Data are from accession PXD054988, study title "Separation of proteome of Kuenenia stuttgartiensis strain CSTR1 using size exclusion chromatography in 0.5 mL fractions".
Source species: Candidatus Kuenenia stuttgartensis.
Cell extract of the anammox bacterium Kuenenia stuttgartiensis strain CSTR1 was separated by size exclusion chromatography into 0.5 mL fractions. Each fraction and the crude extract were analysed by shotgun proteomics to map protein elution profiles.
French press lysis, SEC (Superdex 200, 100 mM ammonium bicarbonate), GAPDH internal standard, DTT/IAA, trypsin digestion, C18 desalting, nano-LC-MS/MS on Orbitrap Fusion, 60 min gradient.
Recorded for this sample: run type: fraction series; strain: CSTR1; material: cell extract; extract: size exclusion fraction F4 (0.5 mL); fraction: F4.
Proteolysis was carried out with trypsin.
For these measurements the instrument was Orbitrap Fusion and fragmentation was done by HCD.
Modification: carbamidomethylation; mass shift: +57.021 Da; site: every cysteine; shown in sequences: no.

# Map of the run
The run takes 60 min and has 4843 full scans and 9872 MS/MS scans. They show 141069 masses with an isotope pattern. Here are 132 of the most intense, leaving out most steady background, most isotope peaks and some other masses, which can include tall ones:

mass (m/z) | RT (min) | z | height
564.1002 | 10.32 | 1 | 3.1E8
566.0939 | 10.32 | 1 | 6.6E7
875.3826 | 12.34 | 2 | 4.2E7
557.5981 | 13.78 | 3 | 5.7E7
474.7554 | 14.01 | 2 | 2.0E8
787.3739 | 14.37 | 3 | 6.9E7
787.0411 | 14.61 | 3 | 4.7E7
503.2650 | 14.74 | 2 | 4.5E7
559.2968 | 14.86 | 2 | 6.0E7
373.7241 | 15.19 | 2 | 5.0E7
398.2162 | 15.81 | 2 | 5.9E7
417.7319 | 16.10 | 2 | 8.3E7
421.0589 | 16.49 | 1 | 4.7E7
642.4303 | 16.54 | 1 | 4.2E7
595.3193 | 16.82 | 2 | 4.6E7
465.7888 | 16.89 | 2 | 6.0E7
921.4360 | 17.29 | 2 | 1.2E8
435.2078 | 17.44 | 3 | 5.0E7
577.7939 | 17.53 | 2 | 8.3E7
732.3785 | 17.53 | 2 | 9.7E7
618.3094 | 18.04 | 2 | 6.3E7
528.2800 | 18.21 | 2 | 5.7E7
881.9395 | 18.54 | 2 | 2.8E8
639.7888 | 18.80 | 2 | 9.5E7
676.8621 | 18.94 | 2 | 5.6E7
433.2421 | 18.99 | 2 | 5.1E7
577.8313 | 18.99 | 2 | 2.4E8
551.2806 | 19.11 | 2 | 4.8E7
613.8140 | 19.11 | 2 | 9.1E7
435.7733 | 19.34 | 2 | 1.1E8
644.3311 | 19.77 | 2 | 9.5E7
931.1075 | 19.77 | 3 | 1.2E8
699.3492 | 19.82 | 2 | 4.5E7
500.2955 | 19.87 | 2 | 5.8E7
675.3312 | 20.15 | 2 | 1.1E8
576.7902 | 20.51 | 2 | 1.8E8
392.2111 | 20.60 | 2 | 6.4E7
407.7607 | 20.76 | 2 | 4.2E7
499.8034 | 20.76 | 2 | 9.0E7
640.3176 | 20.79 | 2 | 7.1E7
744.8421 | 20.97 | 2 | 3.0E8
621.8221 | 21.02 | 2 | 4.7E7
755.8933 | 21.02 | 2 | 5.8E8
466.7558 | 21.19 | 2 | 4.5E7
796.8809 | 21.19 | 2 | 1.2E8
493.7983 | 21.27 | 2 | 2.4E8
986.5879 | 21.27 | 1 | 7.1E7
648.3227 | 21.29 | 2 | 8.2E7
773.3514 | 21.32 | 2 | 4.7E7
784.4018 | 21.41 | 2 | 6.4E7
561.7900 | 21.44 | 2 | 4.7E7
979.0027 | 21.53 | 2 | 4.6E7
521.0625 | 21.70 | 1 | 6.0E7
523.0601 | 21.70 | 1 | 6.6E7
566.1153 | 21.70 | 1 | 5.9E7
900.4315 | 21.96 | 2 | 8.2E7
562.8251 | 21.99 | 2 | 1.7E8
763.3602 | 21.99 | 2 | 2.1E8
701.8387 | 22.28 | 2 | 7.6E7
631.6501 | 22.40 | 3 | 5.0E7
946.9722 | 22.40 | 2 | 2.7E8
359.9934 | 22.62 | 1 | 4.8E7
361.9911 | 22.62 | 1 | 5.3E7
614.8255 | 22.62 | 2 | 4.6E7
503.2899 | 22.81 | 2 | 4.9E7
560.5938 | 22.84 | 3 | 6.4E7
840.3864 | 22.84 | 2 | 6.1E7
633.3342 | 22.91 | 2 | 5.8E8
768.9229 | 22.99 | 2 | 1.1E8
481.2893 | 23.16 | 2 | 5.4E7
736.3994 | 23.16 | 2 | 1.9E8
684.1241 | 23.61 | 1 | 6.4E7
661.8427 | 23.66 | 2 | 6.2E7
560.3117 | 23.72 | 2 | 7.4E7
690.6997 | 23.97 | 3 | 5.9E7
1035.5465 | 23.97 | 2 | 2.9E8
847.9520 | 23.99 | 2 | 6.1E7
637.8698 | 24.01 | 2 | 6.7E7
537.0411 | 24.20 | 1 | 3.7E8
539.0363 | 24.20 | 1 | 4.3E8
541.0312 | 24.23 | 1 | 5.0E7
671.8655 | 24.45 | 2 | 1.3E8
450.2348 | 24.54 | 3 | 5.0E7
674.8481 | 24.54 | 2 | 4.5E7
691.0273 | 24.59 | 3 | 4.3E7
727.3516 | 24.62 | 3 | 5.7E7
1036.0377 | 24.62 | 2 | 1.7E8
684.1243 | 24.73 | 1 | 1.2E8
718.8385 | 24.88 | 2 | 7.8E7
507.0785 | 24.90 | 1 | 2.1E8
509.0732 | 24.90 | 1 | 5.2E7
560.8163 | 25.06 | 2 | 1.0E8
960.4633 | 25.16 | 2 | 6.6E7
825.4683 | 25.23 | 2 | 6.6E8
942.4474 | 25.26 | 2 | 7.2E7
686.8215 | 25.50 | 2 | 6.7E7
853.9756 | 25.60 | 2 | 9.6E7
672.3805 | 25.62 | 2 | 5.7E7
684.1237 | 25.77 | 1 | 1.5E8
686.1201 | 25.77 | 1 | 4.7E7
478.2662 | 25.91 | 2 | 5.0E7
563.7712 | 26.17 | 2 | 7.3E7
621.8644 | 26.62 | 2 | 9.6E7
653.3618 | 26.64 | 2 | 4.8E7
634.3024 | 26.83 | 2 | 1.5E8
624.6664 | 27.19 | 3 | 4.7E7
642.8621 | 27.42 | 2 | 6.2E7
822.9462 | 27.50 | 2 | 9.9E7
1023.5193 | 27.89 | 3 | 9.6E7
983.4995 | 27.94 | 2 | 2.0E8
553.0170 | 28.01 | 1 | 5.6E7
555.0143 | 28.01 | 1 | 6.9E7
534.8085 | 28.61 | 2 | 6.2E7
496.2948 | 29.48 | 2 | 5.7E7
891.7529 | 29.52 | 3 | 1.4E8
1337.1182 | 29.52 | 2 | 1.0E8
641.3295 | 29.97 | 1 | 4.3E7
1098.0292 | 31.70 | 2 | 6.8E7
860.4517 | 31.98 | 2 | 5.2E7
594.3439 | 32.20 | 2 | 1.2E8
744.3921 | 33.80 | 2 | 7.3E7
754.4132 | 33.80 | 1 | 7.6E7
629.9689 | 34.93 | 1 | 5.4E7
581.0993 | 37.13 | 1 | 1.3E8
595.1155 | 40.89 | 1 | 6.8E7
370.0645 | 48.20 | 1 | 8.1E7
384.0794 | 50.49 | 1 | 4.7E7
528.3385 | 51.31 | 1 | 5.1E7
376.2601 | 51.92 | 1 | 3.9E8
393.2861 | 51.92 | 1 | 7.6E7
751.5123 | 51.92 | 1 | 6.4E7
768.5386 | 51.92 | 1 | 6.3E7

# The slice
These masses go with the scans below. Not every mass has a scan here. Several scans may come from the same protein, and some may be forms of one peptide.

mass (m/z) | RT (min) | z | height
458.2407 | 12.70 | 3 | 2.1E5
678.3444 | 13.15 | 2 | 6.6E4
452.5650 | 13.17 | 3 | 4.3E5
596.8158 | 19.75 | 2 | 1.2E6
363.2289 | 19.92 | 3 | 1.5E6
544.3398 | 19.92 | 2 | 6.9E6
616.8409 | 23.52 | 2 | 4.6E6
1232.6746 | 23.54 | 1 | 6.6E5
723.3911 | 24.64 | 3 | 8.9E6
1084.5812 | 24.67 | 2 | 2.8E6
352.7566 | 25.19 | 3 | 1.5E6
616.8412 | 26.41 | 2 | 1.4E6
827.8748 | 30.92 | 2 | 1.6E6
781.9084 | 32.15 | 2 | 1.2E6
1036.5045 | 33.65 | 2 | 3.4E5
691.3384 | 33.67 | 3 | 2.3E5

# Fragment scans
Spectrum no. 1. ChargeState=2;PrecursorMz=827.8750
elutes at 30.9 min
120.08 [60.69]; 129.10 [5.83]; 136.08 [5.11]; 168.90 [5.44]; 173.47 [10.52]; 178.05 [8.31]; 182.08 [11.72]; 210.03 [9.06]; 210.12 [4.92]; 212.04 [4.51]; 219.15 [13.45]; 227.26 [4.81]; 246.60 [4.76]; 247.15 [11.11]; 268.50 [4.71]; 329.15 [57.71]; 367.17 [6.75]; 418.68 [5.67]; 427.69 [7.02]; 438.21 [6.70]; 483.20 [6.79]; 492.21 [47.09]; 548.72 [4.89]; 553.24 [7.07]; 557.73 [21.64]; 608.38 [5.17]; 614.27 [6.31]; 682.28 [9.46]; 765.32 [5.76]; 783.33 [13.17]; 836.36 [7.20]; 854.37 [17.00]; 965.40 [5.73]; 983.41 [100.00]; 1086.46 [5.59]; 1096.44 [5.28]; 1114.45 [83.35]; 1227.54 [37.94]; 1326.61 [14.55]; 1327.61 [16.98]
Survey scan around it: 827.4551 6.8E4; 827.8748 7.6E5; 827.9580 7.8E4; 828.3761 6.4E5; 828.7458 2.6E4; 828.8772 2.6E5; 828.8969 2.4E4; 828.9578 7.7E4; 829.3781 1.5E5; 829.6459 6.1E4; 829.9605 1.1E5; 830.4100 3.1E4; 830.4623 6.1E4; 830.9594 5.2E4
Peptide call: TGHAADETAEMLVFY [secure]
Explained peaks: 120.08 Imm-F, 136.08 Imm-Y, 182.08 y1, 219.15 internal VF-CO, 247.15 internal VF, 329.15 y2, 367.17 b4, 418.68 b9-H2O 2+, 427.69 b9 2+, 438.21 b5, 483.20 b10-H2O 2+, 492.21 b10 2+, 548.72 b11-H2O 2+, 553.24 b6, 557.73 b11 2+, 614.27 b12 2+, 682.28 b7, 765.32 b8-H2O, 783.33 b8, 836.36 b9-H2O, 854.37 b9, 965.40 b10-H2O, 983.41 b10, 1086.46 a11, 1096.44 b11-H2O, 1114.45 b11, 1227.54 b12, 1326.61 b13, 1327.61 b13 iso1

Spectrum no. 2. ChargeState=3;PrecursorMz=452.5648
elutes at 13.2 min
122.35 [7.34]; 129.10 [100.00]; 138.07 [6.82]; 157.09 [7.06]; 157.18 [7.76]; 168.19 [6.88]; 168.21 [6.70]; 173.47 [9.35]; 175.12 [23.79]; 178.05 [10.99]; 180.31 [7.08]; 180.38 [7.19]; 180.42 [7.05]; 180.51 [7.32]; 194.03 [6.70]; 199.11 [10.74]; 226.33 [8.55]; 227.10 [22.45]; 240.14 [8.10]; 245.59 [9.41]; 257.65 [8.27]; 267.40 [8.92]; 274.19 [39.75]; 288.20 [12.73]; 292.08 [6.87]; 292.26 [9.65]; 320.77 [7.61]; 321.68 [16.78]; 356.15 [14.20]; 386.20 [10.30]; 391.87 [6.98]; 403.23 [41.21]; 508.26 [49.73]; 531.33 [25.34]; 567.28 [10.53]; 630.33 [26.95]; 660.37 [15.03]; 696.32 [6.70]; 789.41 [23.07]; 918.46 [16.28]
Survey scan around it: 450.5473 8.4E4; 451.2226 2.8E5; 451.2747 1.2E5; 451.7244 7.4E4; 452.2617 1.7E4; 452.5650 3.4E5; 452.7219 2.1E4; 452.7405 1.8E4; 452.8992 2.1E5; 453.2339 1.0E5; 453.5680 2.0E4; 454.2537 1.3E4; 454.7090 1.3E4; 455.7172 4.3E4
Peptide call: (pyro)-QTKPEEEKEVR [secure]
Explained peaks: 175.12 y1, 199.11 internal PE-CO, 227.10 internal PE, 257.65 y4-NH3 2+, 274.19 y2, 321.68 y5-H2O 2+, 356.15 internal PEE, 386.20 y3-NH3, 403.23 y3, 508.26 y8 2+, 531.33 y4, 567.28 b5, 660.37 y5, 696.32 b6, 789.41 y6, 918.46 y7

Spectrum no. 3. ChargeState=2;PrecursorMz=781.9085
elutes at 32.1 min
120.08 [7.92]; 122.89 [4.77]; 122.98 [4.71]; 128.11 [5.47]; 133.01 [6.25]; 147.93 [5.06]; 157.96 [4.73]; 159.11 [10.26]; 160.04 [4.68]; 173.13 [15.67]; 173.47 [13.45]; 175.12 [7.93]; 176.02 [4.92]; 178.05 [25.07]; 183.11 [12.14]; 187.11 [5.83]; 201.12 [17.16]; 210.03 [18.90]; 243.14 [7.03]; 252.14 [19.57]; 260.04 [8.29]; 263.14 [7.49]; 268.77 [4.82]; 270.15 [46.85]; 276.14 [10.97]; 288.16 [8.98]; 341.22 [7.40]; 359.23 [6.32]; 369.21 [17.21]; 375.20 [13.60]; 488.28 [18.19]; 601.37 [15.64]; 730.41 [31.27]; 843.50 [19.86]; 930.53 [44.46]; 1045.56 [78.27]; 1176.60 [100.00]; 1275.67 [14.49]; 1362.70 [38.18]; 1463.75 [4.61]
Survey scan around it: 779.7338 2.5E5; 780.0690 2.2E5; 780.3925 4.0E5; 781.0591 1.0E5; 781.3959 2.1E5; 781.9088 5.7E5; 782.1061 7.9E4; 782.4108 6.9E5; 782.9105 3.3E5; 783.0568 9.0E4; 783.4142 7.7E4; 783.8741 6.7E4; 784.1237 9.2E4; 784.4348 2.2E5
Peptide call: VTSVMDSLEILAER [secure]
Explained peaks: 159.11 internal SV-CO, 173.13 a2, 175.12 y1, 183.11 b2-H2O, 187.11 internal SV, 201.12 b2, 243.14 internal LE, 270.15 b3-H2O, 288.16 b3, 369.21 b4-H2O, 375.20 y3, 488.28 y4, 601.37 y5, 730.41 y6, 843.50 y7, 930.53 y8, 1045.56 y9, 1176.60 y10, 1275.67 y11, 1362.70 y12, 1463.75 y13

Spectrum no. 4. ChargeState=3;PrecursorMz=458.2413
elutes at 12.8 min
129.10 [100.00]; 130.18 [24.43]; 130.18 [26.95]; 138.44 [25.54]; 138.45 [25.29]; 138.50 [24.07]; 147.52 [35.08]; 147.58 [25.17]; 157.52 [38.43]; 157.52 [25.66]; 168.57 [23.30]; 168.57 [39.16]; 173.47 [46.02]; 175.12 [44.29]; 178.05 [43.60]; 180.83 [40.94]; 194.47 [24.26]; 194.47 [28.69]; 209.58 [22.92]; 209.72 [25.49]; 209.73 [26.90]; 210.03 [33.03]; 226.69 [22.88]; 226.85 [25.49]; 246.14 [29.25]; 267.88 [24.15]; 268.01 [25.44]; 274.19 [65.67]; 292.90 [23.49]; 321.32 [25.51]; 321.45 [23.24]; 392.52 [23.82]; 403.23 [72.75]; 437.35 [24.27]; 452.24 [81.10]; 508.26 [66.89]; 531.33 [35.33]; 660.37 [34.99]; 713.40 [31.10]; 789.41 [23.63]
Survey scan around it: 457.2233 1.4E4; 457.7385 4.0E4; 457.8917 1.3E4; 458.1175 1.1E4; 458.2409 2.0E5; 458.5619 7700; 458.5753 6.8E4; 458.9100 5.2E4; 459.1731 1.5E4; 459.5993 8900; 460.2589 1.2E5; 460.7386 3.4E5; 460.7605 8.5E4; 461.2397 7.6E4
Against scan 2, the neutral mass is about 17.03 Da heavier. Recurring here: scan 2's y1, y2, y3, y4, y5, y6 and y8 2+.
Peptide call: QTKPEEEKEVR [secure]
Explained peaks: 175.12 y1, 274.19 y2, 403.23 y3, 452.24 parent-H2O 3+, 508.26 y8 2+, 531.33 y4, 660.37 y5, 789.41 y6

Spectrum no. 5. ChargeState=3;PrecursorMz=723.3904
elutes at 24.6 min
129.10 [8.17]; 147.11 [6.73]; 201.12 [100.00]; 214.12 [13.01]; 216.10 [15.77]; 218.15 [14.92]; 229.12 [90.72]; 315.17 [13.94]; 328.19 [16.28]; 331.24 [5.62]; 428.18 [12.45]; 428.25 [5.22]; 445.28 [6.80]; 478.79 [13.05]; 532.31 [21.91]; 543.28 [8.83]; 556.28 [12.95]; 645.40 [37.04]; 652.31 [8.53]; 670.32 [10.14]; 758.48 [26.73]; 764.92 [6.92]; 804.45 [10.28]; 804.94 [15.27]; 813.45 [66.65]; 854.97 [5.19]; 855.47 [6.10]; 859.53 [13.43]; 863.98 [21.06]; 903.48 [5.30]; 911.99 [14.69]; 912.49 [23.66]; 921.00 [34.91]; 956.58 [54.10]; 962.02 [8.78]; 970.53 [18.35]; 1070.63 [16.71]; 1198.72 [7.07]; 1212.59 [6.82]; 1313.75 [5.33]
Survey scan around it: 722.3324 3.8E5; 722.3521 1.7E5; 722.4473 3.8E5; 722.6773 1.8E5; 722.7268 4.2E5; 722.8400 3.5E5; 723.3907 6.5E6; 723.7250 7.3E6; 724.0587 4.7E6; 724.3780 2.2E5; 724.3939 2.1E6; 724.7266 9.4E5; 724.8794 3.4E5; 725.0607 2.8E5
Peptide call: DLVNTPSQDKNPTILSNIAK [secure]
Explained peaks: 129.10 y1-H2O, 147.11 y1, 201.12 a2, 214.12 internal VN, 216.10 internal NT, 218.15 y2, 229.12 b2, 315.17 internal VNT, 328.19 b3, 331.24 y3, 428.18 internal PSQD, 428.25 y4-NH3, 445.28 y4, 478.79 y9 2+, 532.31 y5, 543.28 b5, 556.28 internal PSQDK, 645.40 y6, 670.32 internal PSQDKN, 758.48 y7, 764.92 y14 2+, 804.45 y15-H2O 2+, 804.94 y15-NH3 2+, 813.45 y15 2+, 854.97 y16-H2O 2+, 855.47 y16-NH3 2+, 859.53 y8, 863.98 y16 2+, 911.99 y17-H2O 2+, 912.49 y17-NH3 2+, 921.00 y17 2+, 956.58 y9, 962.02 y18-NH3 2+, 970.53 y18 2+, 1070.63 y10, 1198.72 y11, 1212.59 b11, 1313.75 y12

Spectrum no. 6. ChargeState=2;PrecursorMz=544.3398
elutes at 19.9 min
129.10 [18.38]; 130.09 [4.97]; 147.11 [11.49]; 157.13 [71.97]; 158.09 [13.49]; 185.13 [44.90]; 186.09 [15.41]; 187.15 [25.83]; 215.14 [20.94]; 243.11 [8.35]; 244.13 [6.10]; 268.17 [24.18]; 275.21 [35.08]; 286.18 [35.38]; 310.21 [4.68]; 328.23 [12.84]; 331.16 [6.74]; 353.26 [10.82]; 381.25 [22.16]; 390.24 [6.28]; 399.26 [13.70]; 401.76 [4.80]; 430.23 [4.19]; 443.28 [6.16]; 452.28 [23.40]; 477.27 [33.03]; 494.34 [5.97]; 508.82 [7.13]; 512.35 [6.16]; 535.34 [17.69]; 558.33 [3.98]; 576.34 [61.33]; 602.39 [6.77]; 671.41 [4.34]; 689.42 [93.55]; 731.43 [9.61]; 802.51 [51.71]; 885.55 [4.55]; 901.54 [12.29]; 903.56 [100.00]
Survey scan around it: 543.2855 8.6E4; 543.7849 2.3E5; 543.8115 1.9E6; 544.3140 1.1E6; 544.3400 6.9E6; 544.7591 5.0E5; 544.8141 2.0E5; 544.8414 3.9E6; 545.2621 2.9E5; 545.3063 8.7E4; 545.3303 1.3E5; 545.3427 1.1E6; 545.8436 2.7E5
Peptide call: ALTLLVSDKK [secure]
Explained peaks: 129.10 y1-H2O, 130.09 y1-NH3, 147.11 y1, 157.13 a2, 185.13 b2, 187.15 internal LT-CO, 215.14 internal LT, 244.13 internal DK, 268.17 b3-H2O, 275.21 y2, 286.18 b3, 310.21 internal LTL-H2O, 328.23 internal LTL, 331.16 internal SDK, 381.25 b4-H2O, 390.24 y3, 399.26 b4, 401.76 y7 2+, 430.23 internal VSDK, 443.28 y8-H2O 2+, 452.28 y8 2+, 477.27 y4, 494.34 b5-H2O, 508.82 y9 2+, 512.35 b5, 535.34 parent-H2O 2+, 558.33 y5-H2O, 576.34 y5, 671.41 y6-H2O, 689.42 y6, 802.51 y7, 885.55 y8-H2O, 903.56 y8

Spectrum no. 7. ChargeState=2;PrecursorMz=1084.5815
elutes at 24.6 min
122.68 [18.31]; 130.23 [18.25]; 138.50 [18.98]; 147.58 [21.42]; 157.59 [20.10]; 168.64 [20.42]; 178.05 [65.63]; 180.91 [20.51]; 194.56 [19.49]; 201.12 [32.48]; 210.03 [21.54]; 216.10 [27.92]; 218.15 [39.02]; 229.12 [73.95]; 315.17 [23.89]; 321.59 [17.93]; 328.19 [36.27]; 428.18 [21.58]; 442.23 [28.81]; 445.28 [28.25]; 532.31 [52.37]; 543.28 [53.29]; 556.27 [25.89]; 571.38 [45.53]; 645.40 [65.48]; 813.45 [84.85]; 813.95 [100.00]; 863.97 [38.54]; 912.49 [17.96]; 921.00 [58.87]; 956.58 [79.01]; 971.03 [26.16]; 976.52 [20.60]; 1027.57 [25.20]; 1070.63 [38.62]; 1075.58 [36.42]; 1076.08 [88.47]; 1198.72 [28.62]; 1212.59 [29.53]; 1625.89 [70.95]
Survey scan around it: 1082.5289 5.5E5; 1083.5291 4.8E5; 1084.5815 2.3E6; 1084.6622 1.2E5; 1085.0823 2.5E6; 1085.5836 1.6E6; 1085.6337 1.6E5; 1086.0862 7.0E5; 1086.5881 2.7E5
Same neutral mass as scan 5, in a different charge state and at about the same time. The peaks in common include scan 5's y5, y6, y9, y10, y11, y15 2+, y16 2+ and y17 2+.
Peptide call: DLVNTPSQDKNPTILSNIAK [secure]
Explained peaks: 201.12 a2, 216.10 internal NT, 218.15 y2, 229.12 b2, 315.17 internal VNT, 328.19 b3, 428.18 internal PSQD, 442.23 b4, 445.28 y4, 532.31 y5, 543.28 b5, 556.27 internal PSQDK, 645.40 y6, 813.45 y15 2+, 813.95 y15 2+ iso1, 863.97 y16 2+, 912.49 y17-NH3 2+, 921.00 y17 2+, 956.58 y9, 1070.63 y10, 1075.58 parent-H2O 2+, 1076.08 parent-NH3 2+, 1198.72 y11, 1212.59 b11, 1625.89 y15

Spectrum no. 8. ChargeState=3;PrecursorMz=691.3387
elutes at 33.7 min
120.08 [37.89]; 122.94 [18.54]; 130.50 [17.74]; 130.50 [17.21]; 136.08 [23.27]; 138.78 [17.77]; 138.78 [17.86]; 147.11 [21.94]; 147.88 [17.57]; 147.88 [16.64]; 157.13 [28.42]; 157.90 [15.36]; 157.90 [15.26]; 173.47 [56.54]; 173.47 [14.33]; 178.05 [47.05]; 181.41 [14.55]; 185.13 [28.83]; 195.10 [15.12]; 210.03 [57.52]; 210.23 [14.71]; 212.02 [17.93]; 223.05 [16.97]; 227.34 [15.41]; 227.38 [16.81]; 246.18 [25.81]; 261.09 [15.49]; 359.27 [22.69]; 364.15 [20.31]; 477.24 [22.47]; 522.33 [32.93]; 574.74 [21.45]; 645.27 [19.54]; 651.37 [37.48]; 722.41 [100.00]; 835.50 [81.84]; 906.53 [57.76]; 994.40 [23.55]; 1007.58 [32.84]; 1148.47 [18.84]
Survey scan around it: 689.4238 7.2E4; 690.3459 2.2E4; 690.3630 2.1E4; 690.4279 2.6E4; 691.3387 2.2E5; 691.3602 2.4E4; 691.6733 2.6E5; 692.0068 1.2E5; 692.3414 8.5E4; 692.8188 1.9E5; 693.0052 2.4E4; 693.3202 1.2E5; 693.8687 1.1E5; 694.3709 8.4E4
Peptide call: LACENGFSDATALAEYLVK [secure]
Explained peaks: 120.08 Imm-F, 136.08 Imm-Y, 147.11 y1, 157.13 a2, 185.13 b2, 246.18 y2, 359.27 y3, 364.15 internal AEY, 477.24 internal LAEY, 522.33 y4, 645.27 b6, 651.37 y5, 722.41 y6, 835.50 y7, 906.53 y8, 994.40 b9, 1007.58 y9, 1148.47 b11-H2O

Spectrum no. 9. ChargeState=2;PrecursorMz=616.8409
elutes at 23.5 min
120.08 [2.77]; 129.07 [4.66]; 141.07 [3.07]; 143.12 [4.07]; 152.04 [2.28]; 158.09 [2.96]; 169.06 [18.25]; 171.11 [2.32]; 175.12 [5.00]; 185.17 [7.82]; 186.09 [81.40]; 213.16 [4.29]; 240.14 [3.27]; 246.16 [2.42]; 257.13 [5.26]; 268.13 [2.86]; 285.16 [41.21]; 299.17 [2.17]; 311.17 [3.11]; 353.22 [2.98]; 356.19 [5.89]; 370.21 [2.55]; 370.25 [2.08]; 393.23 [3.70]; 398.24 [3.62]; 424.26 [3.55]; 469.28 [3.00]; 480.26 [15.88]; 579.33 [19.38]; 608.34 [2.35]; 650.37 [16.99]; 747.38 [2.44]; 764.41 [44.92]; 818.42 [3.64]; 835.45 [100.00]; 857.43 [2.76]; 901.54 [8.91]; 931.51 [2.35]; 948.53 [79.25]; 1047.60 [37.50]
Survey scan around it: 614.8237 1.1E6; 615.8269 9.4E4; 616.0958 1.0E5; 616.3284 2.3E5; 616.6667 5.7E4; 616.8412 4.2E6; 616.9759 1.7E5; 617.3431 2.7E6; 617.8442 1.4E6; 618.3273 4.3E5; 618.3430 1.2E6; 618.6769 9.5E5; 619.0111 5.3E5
Peptide call: GQVIANAVSFAR [secure]
Explained peaks: 120.08 Imm-F, 143.12 internal AV-CO, 158.09 a2, 169.06 b2-NH3, 171.11 internal AV, 175.12 y1, 185.17 internal VI-CO, 186.09 b2, 213.16 internal VI, 246.16 y2, 257.13 internal ANA, 268.13 b3-NH3, 285.16 b3, 299.17 internal IAN, 356.19 internal ANAV, 370.21 internal IANA, 370.25 a4, 393.23 y3, 398.24 b4, 469.28 b5, 480.26 y4, 579.33 y5, 650.37 y6, 747.38 y7-NH3, 764.41 y7, 818.42 y8-NH3, 835.45 y8, 931.51 y9-NH3, 948.53 y9, 1047.60 y10

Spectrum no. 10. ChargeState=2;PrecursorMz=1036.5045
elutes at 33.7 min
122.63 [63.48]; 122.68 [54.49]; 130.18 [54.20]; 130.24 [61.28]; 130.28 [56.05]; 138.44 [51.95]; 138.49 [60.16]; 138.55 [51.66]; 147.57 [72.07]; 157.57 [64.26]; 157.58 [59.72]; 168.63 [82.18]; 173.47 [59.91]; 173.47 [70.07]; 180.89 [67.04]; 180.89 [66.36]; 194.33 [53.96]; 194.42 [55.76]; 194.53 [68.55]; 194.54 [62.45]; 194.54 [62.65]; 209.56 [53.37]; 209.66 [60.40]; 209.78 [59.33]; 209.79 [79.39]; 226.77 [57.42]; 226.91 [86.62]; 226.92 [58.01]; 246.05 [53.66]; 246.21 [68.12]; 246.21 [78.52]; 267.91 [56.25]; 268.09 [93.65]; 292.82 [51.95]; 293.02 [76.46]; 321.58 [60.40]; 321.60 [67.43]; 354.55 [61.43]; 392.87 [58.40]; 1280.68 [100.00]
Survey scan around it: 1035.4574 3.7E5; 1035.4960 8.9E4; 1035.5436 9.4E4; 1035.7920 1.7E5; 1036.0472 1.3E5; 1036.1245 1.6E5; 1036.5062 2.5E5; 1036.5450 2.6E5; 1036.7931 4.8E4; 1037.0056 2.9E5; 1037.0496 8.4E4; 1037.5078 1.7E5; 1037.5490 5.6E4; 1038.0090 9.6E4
Peptide call: LACENGFSDATALAEYLVK [uncertain]
Explained peaks: 1280.68 y12

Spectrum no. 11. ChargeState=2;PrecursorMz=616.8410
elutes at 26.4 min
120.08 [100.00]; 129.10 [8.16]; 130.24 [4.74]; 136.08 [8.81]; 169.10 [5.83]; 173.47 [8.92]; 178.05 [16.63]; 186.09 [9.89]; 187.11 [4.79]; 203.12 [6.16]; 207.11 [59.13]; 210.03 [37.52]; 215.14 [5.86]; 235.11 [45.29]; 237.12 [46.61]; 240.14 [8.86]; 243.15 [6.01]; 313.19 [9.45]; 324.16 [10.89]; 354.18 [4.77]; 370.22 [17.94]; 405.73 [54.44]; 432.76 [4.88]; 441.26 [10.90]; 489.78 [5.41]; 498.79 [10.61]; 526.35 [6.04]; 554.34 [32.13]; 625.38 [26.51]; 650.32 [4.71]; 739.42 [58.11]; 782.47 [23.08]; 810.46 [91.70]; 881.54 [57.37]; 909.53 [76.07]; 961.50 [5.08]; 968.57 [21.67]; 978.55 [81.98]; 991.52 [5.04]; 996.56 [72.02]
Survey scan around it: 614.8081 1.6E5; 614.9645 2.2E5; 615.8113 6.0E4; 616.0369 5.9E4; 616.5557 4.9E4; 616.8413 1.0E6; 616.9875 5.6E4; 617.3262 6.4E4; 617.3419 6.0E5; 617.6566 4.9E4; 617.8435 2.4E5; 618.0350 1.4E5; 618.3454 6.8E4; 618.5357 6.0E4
Peptide call: RGQVIANAVSFA [secure]
Explained peaks: 120.08 Imm-F, 169.10 internal VS-H2O, 186.09 internal GQ, 187.11 internal VS, 207.11 internal SF-CO, 235.11 internal SF, 237.12 y2, 313.19 b6 2+, 324.16 y3, 370.22 b7 2+, 405.73 b8 2+, 441.26 b4, 489.78 b10-H2O 2+, 498.79 b10 2+, 526.35 a5, 554.34 b5, 625.38 b6, 739.42 b7, 782.47 a8, 810.46 b8, 881.54 a9, 909.53 b9, 968.57 a10, 978.55 b10-H2O, 996.56 b10

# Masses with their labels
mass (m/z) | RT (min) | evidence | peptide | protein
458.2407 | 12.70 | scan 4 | QTKPEEEKEVR | pepA
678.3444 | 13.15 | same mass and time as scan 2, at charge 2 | (pyro)-QTKPEEEKEVR | pepA
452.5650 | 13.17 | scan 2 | (pyro)-QTKPEEEKEVR | pepA
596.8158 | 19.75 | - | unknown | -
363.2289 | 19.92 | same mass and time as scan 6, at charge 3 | ALTLLVSDKK | pepA
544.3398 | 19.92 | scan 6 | ALTLLVSDKK | pepA
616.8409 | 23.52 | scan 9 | GQVIANAVSFAR | pepA
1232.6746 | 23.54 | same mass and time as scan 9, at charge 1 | GQVIANAVSFAR | pepA
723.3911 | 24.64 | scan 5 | DLVNTPSQDKNPTILSNIAK | pepA
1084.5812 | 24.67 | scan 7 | DLVNTPSQDKNPTILSNIAK | pepA
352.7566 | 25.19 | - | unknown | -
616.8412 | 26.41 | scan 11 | RGQVIANAVSFA | pepA
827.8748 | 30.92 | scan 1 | TGHAADETAEMLVFY | pepA
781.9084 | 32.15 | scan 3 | VTSVMDSLEILAER | pepA
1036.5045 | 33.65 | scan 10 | LACENGFSDATALAEYLVK (uncertain) | argh, if the peptide is right
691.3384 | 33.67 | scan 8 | LACENGFSDATALAEYLVK | argh

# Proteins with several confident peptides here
- Scans 1, 2, 3, 4, 5, 6, 7, 9 and 11: 7 peptides of Probable cytosol aminopeptidase (pepA, Q1Q646, Kuenenia stuttgartiensis). These scans cover residues 7-21, 109-122, 146-166 and 177-209 of its 505 residues.